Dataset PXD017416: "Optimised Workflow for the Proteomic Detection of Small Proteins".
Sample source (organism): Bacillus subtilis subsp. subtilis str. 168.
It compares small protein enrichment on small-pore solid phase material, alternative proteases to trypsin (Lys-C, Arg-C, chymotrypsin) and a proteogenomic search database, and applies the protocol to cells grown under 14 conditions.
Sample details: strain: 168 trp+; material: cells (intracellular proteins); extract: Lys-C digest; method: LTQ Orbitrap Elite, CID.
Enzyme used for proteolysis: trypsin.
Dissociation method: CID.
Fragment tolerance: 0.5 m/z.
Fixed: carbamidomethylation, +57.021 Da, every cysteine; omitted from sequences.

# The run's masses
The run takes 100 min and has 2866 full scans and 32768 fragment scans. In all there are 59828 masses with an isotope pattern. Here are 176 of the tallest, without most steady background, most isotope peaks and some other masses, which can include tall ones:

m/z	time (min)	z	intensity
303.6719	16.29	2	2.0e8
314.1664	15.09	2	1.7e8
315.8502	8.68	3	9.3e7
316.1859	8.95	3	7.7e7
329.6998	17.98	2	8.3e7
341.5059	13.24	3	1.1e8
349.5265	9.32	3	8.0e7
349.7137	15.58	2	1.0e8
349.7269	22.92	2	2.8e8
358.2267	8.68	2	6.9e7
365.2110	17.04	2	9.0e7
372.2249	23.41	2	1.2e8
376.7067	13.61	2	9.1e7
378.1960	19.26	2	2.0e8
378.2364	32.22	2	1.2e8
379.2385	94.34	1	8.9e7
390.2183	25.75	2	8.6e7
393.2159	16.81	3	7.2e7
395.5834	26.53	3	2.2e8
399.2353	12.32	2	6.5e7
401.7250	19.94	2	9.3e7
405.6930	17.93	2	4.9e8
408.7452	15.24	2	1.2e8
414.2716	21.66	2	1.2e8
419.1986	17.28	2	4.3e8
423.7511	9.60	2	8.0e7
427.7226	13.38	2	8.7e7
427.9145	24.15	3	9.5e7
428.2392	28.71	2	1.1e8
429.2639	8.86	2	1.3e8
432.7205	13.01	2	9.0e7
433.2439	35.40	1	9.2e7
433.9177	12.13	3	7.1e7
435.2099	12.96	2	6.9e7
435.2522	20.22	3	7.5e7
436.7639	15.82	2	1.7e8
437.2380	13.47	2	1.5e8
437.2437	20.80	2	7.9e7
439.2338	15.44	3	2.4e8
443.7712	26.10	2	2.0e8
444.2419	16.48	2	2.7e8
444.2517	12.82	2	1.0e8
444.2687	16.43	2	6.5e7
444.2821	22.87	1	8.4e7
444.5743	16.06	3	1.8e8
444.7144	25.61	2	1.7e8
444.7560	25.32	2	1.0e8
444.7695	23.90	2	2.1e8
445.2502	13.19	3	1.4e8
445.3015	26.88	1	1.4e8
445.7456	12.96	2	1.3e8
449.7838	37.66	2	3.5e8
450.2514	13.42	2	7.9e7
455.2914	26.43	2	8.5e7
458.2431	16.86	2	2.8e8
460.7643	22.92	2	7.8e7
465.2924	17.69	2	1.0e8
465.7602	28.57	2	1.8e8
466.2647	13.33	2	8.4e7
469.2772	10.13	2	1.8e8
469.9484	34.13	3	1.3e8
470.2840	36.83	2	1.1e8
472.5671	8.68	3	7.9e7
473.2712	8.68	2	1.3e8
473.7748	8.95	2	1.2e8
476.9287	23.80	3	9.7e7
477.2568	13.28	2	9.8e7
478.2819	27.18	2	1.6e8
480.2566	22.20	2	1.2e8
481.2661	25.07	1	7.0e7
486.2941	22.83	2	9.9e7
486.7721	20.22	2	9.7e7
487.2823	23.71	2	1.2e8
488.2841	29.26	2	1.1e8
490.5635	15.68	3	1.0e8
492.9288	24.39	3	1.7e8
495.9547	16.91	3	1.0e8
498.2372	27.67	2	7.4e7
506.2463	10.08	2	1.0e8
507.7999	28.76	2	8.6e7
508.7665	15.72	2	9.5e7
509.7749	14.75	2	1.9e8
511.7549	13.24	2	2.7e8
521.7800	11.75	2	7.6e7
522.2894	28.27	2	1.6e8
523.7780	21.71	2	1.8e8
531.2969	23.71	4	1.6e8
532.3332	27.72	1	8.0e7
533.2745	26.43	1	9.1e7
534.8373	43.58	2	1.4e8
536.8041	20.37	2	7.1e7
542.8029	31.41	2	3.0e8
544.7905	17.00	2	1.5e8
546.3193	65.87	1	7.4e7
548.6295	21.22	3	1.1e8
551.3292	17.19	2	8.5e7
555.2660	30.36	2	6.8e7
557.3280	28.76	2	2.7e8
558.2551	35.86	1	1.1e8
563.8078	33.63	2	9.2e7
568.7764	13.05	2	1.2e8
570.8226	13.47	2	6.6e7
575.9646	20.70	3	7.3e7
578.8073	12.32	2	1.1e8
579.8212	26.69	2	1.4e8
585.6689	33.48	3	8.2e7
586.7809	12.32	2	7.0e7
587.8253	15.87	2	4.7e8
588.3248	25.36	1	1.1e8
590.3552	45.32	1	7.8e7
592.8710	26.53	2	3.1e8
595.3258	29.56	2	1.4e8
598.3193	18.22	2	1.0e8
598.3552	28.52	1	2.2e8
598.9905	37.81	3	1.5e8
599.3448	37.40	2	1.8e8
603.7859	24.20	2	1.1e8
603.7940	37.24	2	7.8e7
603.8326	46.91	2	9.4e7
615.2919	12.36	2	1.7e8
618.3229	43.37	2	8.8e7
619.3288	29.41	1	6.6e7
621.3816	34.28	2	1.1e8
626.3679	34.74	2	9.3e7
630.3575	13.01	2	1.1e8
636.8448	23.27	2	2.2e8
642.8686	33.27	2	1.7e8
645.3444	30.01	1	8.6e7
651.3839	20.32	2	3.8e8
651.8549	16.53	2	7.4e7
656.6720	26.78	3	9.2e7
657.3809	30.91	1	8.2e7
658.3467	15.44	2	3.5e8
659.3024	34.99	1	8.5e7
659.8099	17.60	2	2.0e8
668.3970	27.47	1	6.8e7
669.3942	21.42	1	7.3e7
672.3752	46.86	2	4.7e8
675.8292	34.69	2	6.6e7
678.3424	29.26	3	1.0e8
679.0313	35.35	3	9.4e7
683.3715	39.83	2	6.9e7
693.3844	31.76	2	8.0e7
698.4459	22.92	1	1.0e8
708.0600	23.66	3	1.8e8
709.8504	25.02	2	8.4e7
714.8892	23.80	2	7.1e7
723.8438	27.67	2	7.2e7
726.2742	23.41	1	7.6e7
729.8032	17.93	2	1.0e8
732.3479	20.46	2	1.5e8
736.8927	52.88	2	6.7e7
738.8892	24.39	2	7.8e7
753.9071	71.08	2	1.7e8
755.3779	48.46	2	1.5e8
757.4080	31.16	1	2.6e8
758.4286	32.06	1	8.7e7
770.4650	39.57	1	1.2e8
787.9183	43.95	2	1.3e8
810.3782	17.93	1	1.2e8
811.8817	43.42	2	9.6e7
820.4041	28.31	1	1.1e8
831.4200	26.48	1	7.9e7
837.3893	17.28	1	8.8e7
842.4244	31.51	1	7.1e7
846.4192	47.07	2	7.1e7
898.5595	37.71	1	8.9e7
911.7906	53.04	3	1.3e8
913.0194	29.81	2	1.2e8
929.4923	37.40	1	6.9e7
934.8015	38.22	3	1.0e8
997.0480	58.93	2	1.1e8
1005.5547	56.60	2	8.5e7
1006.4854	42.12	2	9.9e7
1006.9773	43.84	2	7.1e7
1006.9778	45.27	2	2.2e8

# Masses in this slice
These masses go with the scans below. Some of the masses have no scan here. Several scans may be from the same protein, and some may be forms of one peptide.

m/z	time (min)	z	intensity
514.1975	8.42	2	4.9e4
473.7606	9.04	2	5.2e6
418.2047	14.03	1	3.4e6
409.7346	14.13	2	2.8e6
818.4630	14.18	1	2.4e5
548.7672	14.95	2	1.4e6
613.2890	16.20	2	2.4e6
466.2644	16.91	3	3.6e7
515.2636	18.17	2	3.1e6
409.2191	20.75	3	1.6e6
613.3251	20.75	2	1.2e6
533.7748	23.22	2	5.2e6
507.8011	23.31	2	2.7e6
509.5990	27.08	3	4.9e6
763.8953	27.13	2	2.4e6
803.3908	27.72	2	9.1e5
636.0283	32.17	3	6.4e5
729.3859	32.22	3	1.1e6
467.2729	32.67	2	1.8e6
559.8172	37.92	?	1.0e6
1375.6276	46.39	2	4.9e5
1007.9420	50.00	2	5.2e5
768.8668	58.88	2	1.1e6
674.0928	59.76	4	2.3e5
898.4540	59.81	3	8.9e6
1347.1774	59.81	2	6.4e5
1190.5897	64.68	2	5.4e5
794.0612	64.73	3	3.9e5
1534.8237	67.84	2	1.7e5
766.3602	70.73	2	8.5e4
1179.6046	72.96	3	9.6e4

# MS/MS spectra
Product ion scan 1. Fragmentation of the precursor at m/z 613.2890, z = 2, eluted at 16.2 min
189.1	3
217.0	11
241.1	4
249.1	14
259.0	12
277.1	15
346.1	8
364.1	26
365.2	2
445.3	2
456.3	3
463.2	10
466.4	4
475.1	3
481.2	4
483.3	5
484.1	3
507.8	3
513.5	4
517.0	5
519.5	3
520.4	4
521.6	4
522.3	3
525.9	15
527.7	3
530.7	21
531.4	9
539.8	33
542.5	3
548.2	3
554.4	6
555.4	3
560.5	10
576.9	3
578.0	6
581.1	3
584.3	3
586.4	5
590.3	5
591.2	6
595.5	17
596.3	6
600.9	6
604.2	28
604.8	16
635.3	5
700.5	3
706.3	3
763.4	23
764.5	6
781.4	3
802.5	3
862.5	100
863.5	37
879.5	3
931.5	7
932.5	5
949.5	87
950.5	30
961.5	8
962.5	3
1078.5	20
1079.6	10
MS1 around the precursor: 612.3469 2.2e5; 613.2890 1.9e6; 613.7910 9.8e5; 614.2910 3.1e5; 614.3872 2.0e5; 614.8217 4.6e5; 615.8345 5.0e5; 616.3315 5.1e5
Fragment ions: y4 463.2 | y5 591.2 | y6 706.3 | b4 520.4 | b5 635.3 | b6 763.4 | b9 1078.5 | b9++ 539.8 | y4-H2O 445.3 | a2 249.1 | y2-H2O or b2-H2O 259.0 | y2 or b2 277.1 | y3 or b3 364.1 | y7 or b7 862.5 | y8 or b8 949.5 | prec-H2O++ 604.2 | b6 13C 764.5 | b9 13C 1079.6
ID: YISRDQVSEE
Match probability: 99%

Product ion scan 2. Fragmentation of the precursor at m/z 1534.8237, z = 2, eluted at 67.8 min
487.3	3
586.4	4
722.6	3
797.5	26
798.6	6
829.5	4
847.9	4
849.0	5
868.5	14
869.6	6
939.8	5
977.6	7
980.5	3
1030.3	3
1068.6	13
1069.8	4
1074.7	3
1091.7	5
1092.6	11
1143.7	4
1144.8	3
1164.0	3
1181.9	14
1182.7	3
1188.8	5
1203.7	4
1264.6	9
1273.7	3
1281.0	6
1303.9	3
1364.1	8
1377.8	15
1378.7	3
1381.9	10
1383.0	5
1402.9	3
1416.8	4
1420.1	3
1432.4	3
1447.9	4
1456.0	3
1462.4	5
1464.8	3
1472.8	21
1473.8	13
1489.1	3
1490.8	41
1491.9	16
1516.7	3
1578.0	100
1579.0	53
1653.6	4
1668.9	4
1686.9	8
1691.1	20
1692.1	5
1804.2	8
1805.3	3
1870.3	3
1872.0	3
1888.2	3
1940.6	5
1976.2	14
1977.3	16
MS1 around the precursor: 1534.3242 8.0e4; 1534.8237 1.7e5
Fragment ions: y4 487.3 | y5 586.4 | y7 797.5 | y8 868.5 | y9 939.8 | y10 1068.6 | y11 1181.9 | y12 1281.0 | y13 1381.9 | y15 1578.0 | y16 1691.1 | y17 1804.2 | y19 1976.2 | b9 977.6 | b10 1092.6 | b12 1264.6 | b13 1377.8 | b14 1490.8 | b16 1686.9 | b10-H2O 1074.7 | b14-H2O 1472.8 | b16-H2O 1668.9 | y7 13C 798.6 | y8 13C 869.6 | y10 13C 1069.8 | b13 13C 1378.7 | y13 13C 1383.0 | b14-H2O 13C 1473.8 | b14 13C 1491.9 | y15 13C 1579.0 | y16 13C 1692.1 | y17 13C 1805.3 | y19 13C 1977.3
ID: IGMTQVFAEN(+0.98)GDLIPVTVIEAAPNVVLQK picked at isotope +1
Match probability: 90%

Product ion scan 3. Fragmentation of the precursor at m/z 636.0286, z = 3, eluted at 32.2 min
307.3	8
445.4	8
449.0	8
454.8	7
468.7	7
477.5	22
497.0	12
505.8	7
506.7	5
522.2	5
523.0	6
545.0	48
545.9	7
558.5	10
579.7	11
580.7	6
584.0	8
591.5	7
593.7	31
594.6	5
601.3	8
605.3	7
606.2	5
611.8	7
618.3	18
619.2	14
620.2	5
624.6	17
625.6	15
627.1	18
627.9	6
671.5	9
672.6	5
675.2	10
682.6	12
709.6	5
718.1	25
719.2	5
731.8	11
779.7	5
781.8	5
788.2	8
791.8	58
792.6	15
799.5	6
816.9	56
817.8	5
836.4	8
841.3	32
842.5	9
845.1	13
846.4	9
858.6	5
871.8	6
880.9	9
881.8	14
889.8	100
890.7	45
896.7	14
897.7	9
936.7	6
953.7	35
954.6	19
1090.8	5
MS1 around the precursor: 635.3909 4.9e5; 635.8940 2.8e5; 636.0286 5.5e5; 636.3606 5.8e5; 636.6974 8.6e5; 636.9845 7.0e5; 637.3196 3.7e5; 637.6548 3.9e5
Fragment ions: y4 445.4 | y5 558.5 | y6 671.5 | y8 896.7 | y8++ 449.0 | y10 1090.8 | y12++ 682.6 | y13++ 718.1 | y14++ 791.8 | y15++ 841.3 | y16++ 889.8 | y16+++ 593.7 | b9++ 505.8 | b11++ 618.3 | b12++ 675.2 | b13++ 731.8 | b14++ 788.2 | b15++ 845.1 | b16++ 880.9 | b3-H2O 307.3 | b9-H2O++ 497.0 | y9++ or b8++ 477.5 | y9 or b8 953.7 | y6 13C 672.6 | y8 13C 897.7
ID: KPVFAICHGPQLLINAK
Match probability: 99%

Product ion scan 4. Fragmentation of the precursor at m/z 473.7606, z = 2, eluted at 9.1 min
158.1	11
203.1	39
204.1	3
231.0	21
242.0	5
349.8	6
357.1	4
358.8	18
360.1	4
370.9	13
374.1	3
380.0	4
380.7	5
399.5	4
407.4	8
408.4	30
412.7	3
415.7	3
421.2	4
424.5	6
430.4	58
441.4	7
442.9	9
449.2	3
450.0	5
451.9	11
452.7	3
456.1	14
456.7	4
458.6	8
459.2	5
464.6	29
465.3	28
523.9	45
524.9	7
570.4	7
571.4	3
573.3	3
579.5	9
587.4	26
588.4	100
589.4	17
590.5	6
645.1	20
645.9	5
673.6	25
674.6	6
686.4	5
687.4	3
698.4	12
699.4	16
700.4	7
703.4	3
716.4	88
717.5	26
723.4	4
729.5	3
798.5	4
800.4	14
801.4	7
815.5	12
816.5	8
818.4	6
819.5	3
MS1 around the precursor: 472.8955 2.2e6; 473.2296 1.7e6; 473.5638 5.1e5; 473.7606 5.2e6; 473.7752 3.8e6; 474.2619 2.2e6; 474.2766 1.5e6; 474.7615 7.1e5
Fragment ions: y5 587.4 | y6 716.4 | y6++ 358.8 | y7 815.5 | y7++ 408.4 | b2 231.0 | b3 360.1 | b5 573.3 | b6 686.4 | b7 800.4 | y5-NH3 570.4 | y6-H2O 698.4 | y6-NH3 699.4 | y7-NH3 798.5 | a2 203.1 | prec-H2O++ 464.6 | y5-NH3 13C 571.4 | y6-NH3 13C 700.4 | y6 13C 717.5 | b7 13C 801.4
ID: MVEGRLNK
Match probability: 99%

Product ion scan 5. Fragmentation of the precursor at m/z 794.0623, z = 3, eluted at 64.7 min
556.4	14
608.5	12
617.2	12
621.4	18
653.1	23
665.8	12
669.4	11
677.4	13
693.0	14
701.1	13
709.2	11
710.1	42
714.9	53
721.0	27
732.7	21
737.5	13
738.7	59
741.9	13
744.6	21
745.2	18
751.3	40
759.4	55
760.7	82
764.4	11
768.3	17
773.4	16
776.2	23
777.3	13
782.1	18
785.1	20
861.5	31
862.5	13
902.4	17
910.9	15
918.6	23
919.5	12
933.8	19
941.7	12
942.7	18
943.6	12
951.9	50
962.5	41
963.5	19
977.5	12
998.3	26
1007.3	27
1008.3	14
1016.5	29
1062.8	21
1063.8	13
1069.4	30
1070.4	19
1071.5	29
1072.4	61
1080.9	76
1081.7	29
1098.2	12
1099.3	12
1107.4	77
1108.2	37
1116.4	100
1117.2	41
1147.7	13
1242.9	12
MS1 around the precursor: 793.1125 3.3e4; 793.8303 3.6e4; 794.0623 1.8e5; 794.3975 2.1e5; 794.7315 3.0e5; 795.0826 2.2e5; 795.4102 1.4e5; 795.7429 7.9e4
Fragment ions: y7 764.4 | y8 861.5 | y9 962.5 | y11 1147.7 | b12++ 653.1 | b13++ 710.1 | b14++ 760.7 | b17++ 902.4 | b18++ 951.9 | b20++ 1080.9 | b21++ 1116.4 | b7-H2O 737.5 | b21-H2O++ 1107.4 | y8 13C 862.5 | y9 13C 963.5
ID: ELLNTLADHLLANTPADVEEAM
Match probability: 99%

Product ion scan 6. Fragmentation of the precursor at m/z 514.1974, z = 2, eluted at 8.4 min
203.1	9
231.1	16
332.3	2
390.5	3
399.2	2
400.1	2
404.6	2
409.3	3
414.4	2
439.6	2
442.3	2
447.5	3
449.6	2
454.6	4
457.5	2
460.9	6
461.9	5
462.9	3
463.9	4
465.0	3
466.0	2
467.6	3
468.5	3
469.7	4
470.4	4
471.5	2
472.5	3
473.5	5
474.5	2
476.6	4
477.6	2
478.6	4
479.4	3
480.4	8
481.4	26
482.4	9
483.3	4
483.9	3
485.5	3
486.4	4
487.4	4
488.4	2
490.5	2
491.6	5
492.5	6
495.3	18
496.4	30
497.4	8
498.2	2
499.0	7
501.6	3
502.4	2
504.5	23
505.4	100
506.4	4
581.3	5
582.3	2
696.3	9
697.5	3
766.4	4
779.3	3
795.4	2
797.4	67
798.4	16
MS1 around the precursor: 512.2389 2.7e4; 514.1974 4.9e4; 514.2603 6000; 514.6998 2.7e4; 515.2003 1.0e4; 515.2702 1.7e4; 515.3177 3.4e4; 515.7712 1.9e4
Fragment ions: y3 409.3 | y5 581.3 | y6 696.3 | y7 797.4 | b2 231.1 | b3 332.3 | b7 766.4 | y7-H2O 779.3 | a2 203.1 | prec-H2O++ 505.4 | y5 13C 582.3 | y6 13C 697.5 | y7 13C 798.4
ID: TETDGDM(+15.99)DK
Match probability: 99%

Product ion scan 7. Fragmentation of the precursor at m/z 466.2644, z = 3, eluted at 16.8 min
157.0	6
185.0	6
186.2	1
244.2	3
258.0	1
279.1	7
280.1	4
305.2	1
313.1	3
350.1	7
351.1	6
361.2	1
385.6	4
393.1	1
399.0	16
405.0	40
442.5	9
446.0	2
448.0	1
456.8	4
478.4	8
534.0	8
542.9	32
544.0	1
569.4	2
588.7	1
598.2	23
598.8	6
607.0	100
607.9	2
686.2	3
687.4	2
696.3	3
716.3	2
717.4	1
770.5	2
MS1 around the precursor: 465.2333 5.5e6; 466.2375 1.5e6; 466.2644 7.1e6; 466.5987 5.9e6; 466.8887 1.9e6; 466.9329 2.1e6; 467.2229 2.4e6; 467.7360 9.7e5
Fragment ions: y7 770.5 | y7++ 385.6 | y9++ 478.4 | y10++ 542.9 | y11++ 607.0 | y11+++ 405.0 | b2 185.0 | b3 313.1 | y10-H2O++ 534.0 | y11-H2O+++ 399.0 | b4 or y12+++ 442.5 | y11-H2O++ or y11-NH3++ 598.2
ID: ALQEGKPENIVAK
Match probability: 80%

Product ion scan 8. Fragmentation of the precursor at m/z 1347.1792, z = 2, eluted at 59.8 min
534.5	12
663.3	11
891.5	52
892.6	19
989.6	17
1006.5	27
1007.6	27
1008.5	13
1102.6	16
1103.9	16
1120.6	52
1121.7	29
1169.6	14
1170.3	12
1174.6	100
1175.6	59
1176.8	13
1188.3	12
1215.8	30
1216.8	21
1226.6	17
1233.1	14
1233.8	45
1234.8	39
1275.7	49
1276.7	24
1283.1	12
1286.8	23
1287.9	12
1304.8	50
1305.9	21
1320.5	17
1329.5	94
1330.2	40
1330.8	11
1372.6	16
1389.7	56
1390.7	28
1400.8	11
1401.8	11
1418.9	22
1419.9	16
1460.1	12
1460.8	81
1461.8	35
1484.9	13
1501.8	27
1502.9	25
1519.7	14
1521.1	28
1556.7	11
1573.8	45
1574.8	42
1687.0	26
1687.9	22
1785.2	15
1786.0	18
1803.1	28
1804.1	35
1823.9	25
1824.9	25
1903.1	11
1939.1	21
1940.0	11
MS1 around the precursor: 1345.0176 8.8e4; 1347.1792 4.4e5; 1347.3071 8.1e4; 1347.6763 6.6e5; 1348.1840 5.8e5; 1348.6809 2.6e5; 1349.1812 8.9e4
Against scan 5, this peptide measures about 313.18 Da heavier. Shifted by that mass: scan 5's y8 to 1174.6 (y11 here), y9 to 1275.7 (y12 here), y11 to 1460.8 (y14 here).
Fragment ions: y5 534.5 | y6 663.3 | y8 891.5 | y9 1006.5 | y11 1174.6 | y12 1275.7 | y13 1389.7 | y14 1460.8 | y15 1573.8 | y16 1687.0 | y17 1823.9 | y18 1939.1 | y22++ 1169.6 | b9 1007.6 | b10 1120.6 | b11 1233.8 | b12 1304.8 | b13 1418.9 | b17 1803.1 | y13-NH3 1372.6 | b9-H2O 989.6 | b11-H2O 1215.8 | b12-H2O 1286.8 | b13-H2O 1400.8 | b13-NH3 1401.8 | b14-H2O 1501.8 | y8 13C 892.6 | b9 13C 1008.5 | b10 13C 1121.7 | y11 13C 1175.6 | b11 13C 1234.8 | y12 13C 1276.7 | b12-H2O 13C 1287.9 | b12 13C 1305.9 | y13 13C 1390.7 | b13 13C 1419.9 | y14 13C 1461.8 | b14-H2O 13C 1502.9 | y15 13C 1574.8 | b17 13C 1804.1 | y17 13C 1824.9 | y18 13C 1940.0
ID: ELLNTLADHLLANTPADVEEAMGQK
Match probability: 99%

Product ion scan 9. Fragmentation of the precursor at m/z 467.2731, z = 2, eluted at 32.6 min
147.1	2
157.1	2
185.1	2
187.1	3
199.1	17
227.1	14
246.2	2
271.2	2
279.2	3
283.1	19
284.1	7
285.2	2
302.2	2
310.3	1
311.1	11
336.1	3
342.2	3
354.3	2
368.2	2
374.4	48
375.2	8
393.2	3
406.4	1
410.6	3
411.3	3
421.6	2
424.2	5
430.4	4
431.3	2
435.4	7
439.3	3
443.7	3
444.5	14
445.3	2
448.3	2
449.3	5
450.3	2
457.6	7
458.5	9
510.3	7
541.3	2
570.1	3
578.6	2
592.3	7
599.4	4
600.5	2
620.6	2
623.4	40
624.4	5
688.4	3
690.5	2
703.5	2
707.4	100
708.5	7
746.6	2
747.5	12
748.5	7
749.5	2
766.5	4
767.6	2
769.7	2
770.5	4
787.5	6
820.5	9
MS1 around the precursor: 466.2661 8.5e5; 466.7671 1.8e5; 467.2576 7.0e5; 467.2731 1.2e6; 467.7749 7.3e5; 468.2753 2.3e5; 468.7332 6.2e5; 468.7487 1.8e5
Fragment ions: y1 147.1 | y2 246.2 | y3 393.2 | y5 592.3 | y6 707.4 | y6++ 354.3 | y7 820.5 | b2 227.1 | b3 342.2 | b5 541.3 | b6 688.4 | b7 787.5 | b7-NH3 770.5 | a2 199.1 | prec-H2O++ 458.5 | y6 13C 708.5
ID: LLDQAFVK
Match probability: 99%

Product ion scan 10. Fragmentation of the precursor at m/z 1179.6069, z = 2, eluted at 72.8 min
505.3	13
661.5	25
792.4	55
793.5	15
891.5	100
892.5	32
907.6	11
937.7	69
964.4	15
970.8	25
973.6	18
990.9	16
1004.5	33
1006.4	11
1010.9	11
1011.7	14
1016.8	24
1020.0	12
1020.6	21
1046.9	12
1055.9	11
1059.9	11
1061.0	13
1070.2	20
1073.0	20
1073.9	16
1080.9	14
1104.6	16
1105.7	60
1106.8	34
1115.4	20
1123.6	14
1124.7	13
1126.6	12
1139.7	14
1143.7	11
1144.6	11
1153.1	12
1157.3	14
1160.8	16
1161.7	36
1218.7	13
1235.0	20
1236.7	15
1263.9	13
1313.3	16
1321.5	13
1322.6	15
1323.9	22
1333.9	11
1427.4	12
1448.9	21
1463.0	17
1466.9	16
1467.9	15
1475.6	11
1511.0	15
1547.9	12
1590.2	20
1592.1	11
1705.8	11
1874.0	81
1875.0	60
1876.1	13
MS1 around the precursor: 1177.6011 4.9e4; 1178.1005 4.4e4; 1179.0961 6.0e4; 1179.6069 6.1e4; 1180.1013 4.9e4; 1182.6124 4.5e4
Fragment ions: none made
ID: no confident match

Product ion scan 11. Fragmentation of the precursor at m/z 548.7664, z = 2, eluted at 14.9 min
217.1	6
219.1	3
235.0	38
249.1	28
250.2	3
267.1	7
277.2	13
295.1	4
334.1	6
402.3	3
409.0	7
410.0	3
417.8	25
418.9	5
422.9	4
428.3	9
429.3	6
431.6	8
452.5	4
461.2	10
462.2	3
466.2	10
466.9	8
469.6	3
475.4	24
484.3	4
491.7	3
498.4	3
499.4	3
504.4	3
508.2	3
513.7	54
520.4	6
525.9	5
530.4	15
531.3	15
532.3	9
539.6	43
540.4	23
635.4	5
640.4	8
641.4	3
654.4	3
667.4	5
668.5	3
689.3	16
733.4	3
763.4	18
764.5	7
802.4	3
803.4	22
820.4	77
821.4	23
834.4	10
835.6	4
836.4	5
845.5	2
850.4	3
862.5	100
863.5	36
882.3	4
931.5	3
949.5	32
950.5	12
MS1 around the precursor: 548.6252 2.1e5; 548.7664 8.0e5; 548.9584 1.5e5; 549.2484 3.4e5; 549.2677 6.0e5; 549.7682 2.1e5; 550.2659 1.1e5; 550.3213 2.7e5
Compared with scan 1, this peptide measures about 129.05 Da lighter. The peaks in common include that scan's b4, b5 and b6. Moved by the same mass, divided by the ion's charge: scan 1's b9 to 949.5 (b8 here), b9++ to 475.4 (b8++ here), y4 to 334.1 (y3 here).
Fragment ions: y2 235.0 | y3 334.1 | y6 733.4 | y7 820.4 | b2 277.2 | b4 520.4 | b5 635.4 | b6 763.4 | b7 862.5 | b8 949.5 | b8++ 475.4 | y2-H2O 217.1 | y7-H2O 802.4 | y7-NH3 803.4 | b7-NH3 845.5 | b8-H2O 931.5 | a2 249.1 | a7 834.4 | prec-H2O++ 539.6 | b6 13C 764.5 | y7 13C 821.4 | b7 13C 863.5 | b8 13C 950.5
ID: YISRDQVSE
Match probability: 99%

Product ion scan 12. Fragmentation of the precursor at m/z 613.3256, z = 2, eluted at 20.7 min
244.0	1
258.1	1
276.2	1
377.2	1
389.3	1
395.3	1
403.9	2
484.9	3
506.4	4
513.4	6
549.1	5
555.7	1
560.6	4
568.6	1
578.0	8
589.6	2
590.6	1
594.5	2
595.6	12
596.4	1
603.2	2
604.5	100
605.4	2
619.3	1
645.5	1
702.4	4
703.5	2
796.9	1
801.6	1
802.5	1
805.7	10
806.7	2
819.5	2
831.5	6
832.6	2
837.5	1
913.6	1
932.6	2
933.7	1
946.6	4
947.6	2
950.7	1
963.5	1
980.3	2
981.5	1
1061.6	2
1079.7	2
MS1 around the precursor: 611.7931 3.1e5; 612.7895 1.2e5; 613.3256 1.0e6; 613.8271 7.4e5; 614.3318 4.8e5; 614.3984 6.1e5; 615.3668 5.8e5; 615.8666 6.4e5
Fragment ions: y6 702.4 | y7 831.5 | y8++ 484.9 | y9++ 513.4 | y10++ 549.1 | b5-H2O 506.4 | prec-H2O++ 604.5 | y6 13C 703.5 | y7 13C 832.6
ID: EAGHELTVIEK
Match probability: 99%

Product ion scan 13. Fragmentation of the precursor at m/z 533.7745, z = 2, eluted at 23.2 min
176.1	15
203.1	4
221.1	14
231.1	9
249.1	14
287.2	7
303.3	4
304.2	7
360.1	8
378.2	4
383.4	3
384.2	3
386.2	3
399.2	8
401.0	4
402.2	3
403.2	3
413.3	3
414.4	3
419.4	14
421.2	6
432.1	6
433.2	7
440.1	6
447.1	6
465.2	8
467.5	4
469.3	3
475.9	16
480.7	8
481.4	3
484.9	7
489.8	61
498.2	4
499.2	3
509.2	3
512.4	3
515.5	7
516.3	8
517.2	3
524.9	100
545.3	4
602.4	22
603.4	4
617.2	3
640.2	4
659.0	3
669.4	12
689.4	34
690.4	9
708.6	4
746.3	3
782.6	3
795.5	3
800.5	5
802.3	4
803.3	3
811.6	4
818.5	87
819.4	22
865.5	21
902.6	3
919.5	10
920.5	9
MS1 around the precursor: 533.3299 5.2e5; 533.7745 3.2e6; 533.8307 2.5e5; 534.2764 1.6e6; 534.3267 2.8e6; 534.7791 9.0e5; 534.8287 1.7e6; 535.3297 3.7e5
Fragment ions: y3 303.3 | y5 545.3 | y6 602.4 | y7 689.4 | y8 818.5 | y9 919.5 | b2 249.1 | b3 378.2 | b4 465.2 | b9 920.5 | y8-H2O 800.5 | b2-H2O 231.1 | b3-H2O 360.1 | b6-H2O 617.2 | b7-H2O 746.3 | a2 221.1 | prec-H2O++ 524.9 | y6 13C 603.4 | y7 13C 690.4 | y8 13C 819.4
ID: FTESGLEGVK
Match probability: 99%

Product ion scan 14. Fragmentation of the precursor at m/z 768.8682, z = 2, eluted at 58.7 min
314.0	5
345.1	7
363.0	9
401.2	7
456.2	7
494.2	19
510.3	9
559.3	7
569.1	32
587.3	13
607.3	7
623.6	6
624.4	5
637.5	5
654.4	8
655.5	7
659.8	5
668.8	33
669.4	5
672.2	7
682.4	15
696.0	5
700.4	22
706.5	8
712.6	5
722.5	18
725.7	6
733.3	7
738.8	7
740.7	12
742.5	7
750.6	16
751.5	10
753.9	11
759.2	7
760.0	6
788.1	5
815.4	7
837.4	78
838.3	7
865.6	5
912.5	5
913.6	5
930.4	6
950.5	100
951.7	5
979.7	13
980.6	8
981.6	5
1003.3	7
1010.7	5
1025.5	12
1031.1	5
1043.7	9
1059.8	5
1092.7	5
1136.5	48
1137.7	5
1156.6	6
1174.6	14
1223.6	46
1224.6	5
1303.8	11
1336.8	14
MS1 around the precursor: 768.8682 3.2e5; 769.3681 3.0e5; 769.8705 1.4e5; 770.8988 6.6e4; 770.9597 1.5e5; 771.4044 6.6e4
Fragment ions: y3 363.0 | y4 494.2 | y5 607.3 | y6 722.5 | y7 837.4 | y8 950.5 | y9 1136.5 | y9++ 569.1 | y10 1223.6 | y11 1336.8 | y11++ 668.8 | b4 401.2 | b5 587.3 | b6 700.4 | b7 815.4 | b8 930.4 | b9 1043.7 | b10 1174.6 | y3-H2O 345.1 | b6-H2O 682.4 | b8-H2O 912.5 | b9-H2O 1025.5 | b10-H2O 1156.6 | a5 559.3 | y7 13C 838.3 | y9 13C 1137.7 | y10 13C 1224.6
ID: AELSWLDDLMESK
Match probability: 99%

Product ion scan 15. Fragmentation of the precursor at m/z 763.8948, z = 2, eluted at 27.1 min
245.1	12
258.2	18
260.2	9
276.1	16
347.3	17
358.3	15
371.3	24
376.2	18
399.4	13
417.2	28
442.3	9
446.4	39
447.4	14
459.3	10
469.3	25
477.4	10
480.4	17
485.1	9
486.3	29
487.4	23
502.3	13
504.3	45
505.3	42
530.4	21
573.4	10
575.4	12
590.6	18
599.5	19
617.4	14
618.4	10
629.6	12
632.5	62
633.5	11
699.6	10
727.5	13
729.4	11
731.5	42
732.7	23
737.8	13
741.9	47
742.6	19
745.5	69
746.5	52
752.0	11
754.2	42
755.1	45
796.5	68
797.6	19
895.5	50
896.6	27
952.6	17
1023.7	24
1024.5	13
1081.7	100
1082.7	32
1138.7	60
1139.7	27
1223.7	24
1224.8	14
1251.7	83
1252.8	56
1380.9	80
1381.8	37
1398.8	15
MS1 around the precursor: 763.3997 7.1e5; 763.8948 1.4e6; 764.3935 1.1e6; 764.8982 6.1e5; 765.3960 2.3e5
Fragment ions: y4 446.4 | y5 575.4 | y6 632.5 | y7 731.5 | y9 1023.7 | y10++ 590.6 | b4 504.3 | b6 796.5 | b7 895.5 | b8 952.6 | b9 1081.7 | b10 1138.7 | b11 1251.7 | b12 1380.9 | y2-H2O 258.2 | y3-H2O 371.3 | a11 1223.7 | prec-H2O++ 755.1 | y4 13C 447.4 | y6 13C 633.5 | b6 13C 797.6 | b7 13C 896.6 | y9 13C 1024.5 | b9 13C 1082.7 | b10 13C 1139.7 | b11 13C 1252.8 | b12 13C 1381.8
ID: TFVRYEVGEGIEK
Match probability: 99%

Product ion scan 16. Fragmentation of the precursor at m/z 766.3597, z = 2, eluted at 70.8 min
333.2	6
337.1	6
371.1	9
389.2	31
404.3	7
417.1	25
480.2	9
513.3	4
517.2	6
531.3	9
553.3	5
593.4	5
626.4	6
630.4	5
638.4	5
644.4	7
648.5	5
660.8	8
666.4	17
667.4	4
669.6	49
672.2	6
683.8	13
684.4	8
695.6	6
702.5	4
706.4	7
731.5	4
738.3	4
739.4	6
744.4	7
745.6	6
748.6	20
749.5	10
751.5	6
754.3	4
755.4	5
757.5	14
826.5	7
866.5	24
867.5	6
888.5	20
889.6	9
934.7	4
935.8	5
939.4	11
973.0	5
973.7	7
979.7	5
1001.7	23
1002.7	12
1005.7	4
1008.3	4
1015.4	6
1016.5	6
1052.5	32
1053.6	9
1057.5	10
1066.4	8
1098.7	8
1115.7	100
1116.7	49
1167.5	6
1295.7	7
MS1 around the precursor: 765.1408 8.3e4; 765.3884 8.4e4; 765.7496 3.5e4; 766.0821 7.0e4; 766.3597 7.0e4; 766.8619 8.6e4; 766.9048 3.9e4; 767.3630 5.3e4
Fragment ions: y4 480.2 | y5 593.4 | y6 706.4 | y7 866.5 | b4 553.3 | b5 666.4 | b6 826.5 | b7 939.4 | b8 1052.5 | b9 1167.5 | b10 1295.7 | a5 638.4 | prec-H2O++ 757.5 | b5 13C 667.4 | y7 13C 867.5 | b8 13C 1053.6
ID: FFEEICLLDQAF
Match probability: 99%

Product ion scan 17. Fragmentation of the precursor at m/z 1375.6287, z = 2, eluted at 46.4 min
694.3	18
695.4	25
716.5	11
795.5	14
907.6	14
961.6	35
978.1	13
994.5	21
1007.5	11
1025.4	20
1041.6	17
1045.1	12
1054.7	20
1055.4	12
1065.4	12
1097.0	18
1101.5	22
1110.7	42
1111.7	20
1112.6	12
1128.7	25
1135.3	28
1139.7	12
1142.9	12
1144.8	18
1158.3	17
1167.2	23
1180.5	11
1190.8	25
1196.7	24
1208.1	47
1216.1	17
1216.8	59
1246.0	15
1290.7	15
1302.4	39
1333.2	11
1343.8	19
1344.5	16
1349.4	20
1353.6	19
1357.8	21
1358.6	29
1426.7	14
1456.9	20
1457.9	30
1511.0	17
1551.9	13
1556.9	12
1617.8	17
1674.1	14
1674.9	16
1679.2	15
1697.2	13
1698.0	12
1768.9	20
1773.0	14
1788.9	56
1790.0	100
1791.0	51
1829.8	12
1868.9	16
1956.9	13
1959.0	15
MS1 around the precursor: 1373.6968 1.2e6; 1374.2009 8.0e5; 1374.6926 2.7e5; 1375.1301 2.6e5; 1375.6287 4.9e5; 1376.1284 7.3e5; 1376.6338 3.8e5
Fragment ions: y6 694.3 | y9 961.6 | b10 1055.4 | b13 1457.9 | b14 1617.8 | b15 1674.9 | b16 1790.0 | b20++ 1110.7 | b22++ 1216.8 | b24++ 1302.4 | b16-NH3 1773.0 | b17-H2O 1868.9 | b16 13C 1791.0
ID: IEHTN(+0.98)SLSTACELCGDPAVYIVGNE
Match probability: 50%
Next best: IEHTNSLSTACELCGDPAVYIVGNE picked at isotope +1 - 40%
A deamidated peptide is hard to tell from a heavier isotope of the unmodified one.

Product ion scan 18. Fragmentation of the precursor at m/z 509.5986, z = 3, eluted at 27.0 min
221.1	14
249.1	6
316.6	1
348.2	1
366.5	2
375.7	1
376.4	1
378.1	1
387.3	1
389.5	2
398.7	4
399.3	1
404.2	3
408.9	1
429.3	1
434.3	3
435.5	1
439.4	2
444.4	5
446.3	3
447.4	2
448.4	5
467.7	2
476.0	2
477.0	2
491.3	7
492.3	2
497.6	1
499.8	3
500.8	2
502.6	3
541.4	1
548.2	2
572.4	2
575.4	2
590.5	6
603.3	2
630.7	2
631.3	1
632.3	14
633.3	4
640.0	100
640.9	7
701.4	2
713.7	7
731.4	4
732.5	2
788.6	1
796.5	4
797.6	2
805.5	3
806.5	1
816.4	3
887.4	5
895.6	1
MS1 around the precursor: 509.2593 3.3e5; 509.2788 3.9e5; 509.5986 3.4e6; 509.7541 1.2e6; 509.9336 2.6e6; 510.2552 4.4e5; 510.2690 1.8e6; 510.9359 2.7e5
Same neutral mass as scan 15, at another charge and at about the same time. The peaks in common include that scan's b6, y4, y5, y6, y7 and y10++.
Fragment ions: y4 446.3 | y5 575.4 | y6 632.3 | y7 731.4 | y10++ 590.5 | y11++ 640.0 | y12++ 713.7 | b2 249.1 | b6 796.5 | b6++ 398.7 | b7++ 448.4 | a2 221.1 | y6 13C 633.3 | y7 13C 732.5 | b6 13C 797.6
ID: TFVRYEVGEGIEK
Match probability: 99%

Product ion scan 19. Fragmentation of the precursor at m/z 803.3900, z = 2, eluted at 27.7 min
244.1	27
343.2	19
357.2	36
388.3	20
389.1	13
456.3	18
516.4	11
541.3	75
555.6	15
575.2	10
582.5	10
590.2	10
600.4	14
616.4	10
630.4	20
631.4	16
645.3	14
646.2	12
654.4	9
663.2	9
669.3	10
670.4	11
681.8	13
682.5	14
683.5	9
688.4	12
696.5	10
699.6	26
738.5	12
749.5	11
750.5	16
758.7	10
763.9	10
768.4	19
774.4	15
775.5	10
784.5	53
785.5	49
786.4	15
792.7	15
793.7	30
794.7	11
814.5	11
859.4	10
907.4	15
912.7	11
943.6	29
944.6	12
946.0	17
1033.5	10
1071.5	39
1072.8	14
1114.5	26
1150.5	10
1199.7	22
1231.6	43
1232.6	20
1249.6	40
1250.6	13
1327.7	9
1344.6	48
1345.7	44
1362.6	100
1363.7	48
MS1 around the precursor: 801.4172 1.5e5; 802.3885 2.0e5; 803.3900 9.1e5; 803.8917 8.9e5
Fragment ions: y3 357.2 | y4 456.3 | y7 699.6 | y8 814.5 | y9 943.6 | y10 1071.5 | y11 1199.7 | y11++ 600.4 | y12++ 681.8 | b5 663.2 | b7 907.4 | b10 1150.5 | b11 1249.6 | b5-H2O 645.3 | b6-H2O 774.4 | b11-H2O 1231.6 | b12-H2O 1344.6 | b2 or y2 244.1 | y12 or b12 1362.6 | y9 13C 944.6 | b11-H2O 13C 1232.6 | b11 13C 1250.6 | b12-H2O 13C 1345.7
ID: ENYQQEDGSVVIPK
Match probability: 99%

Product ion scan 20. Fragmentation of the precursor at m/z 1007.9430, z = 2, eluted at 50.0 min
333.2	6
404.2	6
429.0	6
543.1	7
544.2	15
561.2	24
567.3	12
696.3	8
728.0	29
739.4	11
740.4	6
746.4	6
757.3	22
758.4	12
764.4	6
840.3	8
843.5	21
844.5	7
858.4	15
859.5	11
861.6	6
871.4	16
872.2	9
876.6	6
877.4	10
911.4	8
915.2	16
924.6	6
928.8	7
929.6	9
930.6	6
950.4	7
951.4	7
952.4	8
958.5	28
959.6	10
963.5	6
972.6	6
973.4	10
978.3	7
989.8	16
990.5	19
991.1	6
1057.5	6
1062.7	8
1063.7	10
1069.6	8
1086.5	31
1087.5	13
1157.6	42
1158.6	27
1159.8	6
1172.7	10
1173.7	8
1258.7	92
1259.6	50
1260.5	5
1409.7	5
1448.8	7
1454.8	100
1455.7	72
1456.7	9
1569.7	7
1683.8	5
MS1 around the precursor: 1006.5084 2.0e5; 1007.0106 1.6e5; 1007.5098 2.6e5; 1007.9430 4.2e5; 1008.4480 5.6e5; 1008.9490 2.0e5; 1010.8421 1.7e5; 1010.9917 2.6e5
Fragment ions: y2 333.2 | y3 404.2 | y4 567.3 | y5 696.3 | y6 843.5 | y7 958.5 | y8 1086.5 | y9 1157.6 | y10 1258.7 | y12 1454.8 | y12++ 728.0 | y13 1569.7 | y15++ 871.4 | y16++ 915.2 | b5 561.2 | b7 757.3 | b8 858.4 | b10 1057.5 | y8-NH3 1069.6 | b4-NH3 429.0 | b5-H2O 543.1 | b5-NH3 544.2 | b7-H2O 739.4 | b8-H2O 840.3 | b9-H2O 911.4 | b7 13C 758.4 | y6 13C 844.5 | y7 13C 959.6 | y8 13C 1087.5 | y9 13C 1158.6 | y10 13C 1259.6 | y12 13C 1455.7
ID: WSN(+0.98)GDPVTAQDFEYAWK
Match probability: 95%

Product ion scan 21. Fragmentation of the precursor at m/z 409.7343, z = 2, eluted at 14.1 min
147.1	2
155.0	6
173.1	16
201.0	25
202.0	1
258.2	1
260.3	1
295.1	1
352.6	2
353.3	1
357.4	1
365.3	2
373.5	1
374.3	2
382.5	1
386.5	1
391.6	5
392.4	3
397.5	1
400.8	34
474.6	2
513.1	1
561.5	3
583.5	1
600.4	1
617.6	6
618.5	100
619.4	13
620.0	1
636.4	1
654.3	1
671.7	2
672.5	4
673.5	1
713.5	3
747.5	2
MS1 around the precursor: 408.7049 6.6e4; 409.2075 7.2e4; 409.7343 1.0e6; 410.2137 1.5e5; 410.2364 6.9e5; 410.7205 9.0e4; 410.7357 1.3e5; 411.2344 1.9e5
Fragment ions: y1 147.1 | y5 561.5 | y6 618.5 | y7 747.5 | y7++ 374.3 | b2 201.0 | b7 672.5 | y7-H2O++ 365.3 | a2 173.1 | prec-H2O++ 400.8 | y6 13C 619.4 | b7 13C 673.5
ID: AEGSTLIK
Match probability: 99%

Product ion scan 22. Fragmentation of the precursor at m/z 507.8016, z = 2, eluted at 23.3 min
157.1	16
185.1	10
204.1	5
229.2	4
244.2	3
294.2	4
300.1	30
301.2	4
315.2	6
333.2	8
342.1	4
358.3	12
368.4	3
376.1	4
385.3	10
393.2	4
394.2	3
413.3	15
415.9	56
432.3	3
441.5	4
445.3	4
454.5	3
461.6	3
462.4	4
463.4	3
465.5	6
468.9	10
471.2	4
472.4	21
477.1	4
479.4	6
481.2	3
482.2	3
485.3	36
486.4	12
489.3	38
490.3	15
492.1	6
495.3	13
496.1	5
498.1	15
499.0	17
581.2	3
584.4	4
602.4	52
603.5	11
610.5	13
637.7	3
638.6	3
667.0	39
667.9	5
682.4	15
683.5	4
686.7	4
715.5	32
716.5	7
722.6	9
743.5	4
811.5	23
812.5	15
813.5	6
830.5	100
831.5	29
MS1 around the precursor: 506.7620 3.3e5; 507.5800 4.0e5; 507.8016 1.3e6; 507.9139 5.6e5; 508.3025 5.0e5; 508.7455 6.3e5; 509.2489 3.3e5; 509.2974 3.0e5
Fragment ions: none made
ID: no peptide assigned

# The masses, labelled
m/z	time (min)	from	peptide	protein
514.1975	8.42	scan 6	TETDGDM(+15.99)DK	tsf
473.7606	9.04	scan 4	MVEGRLNK	tsf
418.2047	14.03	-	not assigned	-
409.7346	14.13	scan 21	AEGSTLIK	tsf
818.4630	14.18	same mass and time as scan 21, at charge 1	AEGSTLIK	tsf
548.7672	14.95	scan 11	YISRDQVSE	tsf
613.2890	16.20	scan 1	YISRDQVSEE	tsf
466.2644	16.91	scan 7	ALQEGKPENIVAK (uncertain)	tsf, if the peptide is right
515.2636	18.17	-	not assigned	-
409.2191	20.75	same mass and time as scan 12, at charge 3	EAGHELTVIEK	yfkM
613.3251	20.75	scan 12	EAGHELTVIEK	yfkM
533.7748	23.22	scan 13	FTESGLEGVK	ylbA
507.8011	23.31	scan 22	not assigned	-
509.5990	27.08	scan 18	TFVRYEVGEGIEK	tsf
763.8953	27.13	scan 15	TFVRYEVGEGIEK	tsf
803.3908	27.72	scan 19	ENYQQEDGSVVIPK	serS
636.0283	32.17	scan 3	KPVFAICHGPQLLINAK	yfkM
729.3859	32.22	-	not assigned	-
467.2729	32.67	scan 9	LLDQAFVK	tsf
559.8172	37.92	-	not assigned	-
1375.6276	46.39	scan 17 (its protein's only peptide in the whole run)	IEHTN(+0.98)SLSTACELCGDPAVYIVGNE (uncertain)	yyzF (rests on one peptide)
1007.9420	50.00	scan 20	WSN(+0.98)GDPVTAQDFEYAWK	oppA
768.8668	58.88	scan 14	AELSWLDDLMESK	ylbA
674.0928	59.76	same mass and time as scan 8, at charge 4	ELLNTLADHLLANTPADVEEAMGQK	tsf
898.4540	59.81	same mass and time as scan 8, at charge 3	ELLNTLADHLLANTPADVEEAMGQK	tsf
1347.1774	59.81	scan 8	ELLNTLADHLLANTPADVEEAMGQK	tsf
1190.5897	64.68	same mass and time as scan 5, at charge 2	ELLNTLADHLLANTPADVEEAM	tsf
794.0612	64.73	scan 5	ELLNTLADHLLANTPADVEEAM	tsf
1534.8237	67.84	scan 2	IGMTQVFAEN(+0.98)GDLIPVTVIEAAPNVVLQK picked at isotope +1	rplC
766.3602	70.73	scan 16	FFEEICLLDQAF	tsf
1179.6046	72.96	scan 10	not assigned	-

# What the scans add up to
- Scans 1, 4, 5, 6, 8, 9, 11, 15, 16, 18 and 21: 10 peptides of Elongation factor Ts (tsf, P80700). These scans cover residues 27-35, 57-64, 90-114, 191-200, 226-247 and 266-278 of its 293 residues. Scan 7 may belong here too.
- Scans 3 and 12: 2 peptides of General stress protein 18 (yfkM, P80876). These scans cover residues 27-37 and 98-114 of its 172 residues.
- Scans 13 and 14: 2 peptides of Uncharacterized protein YlbA (ylbA, O34743). These scans cover residues 4-26 of its 120 residues.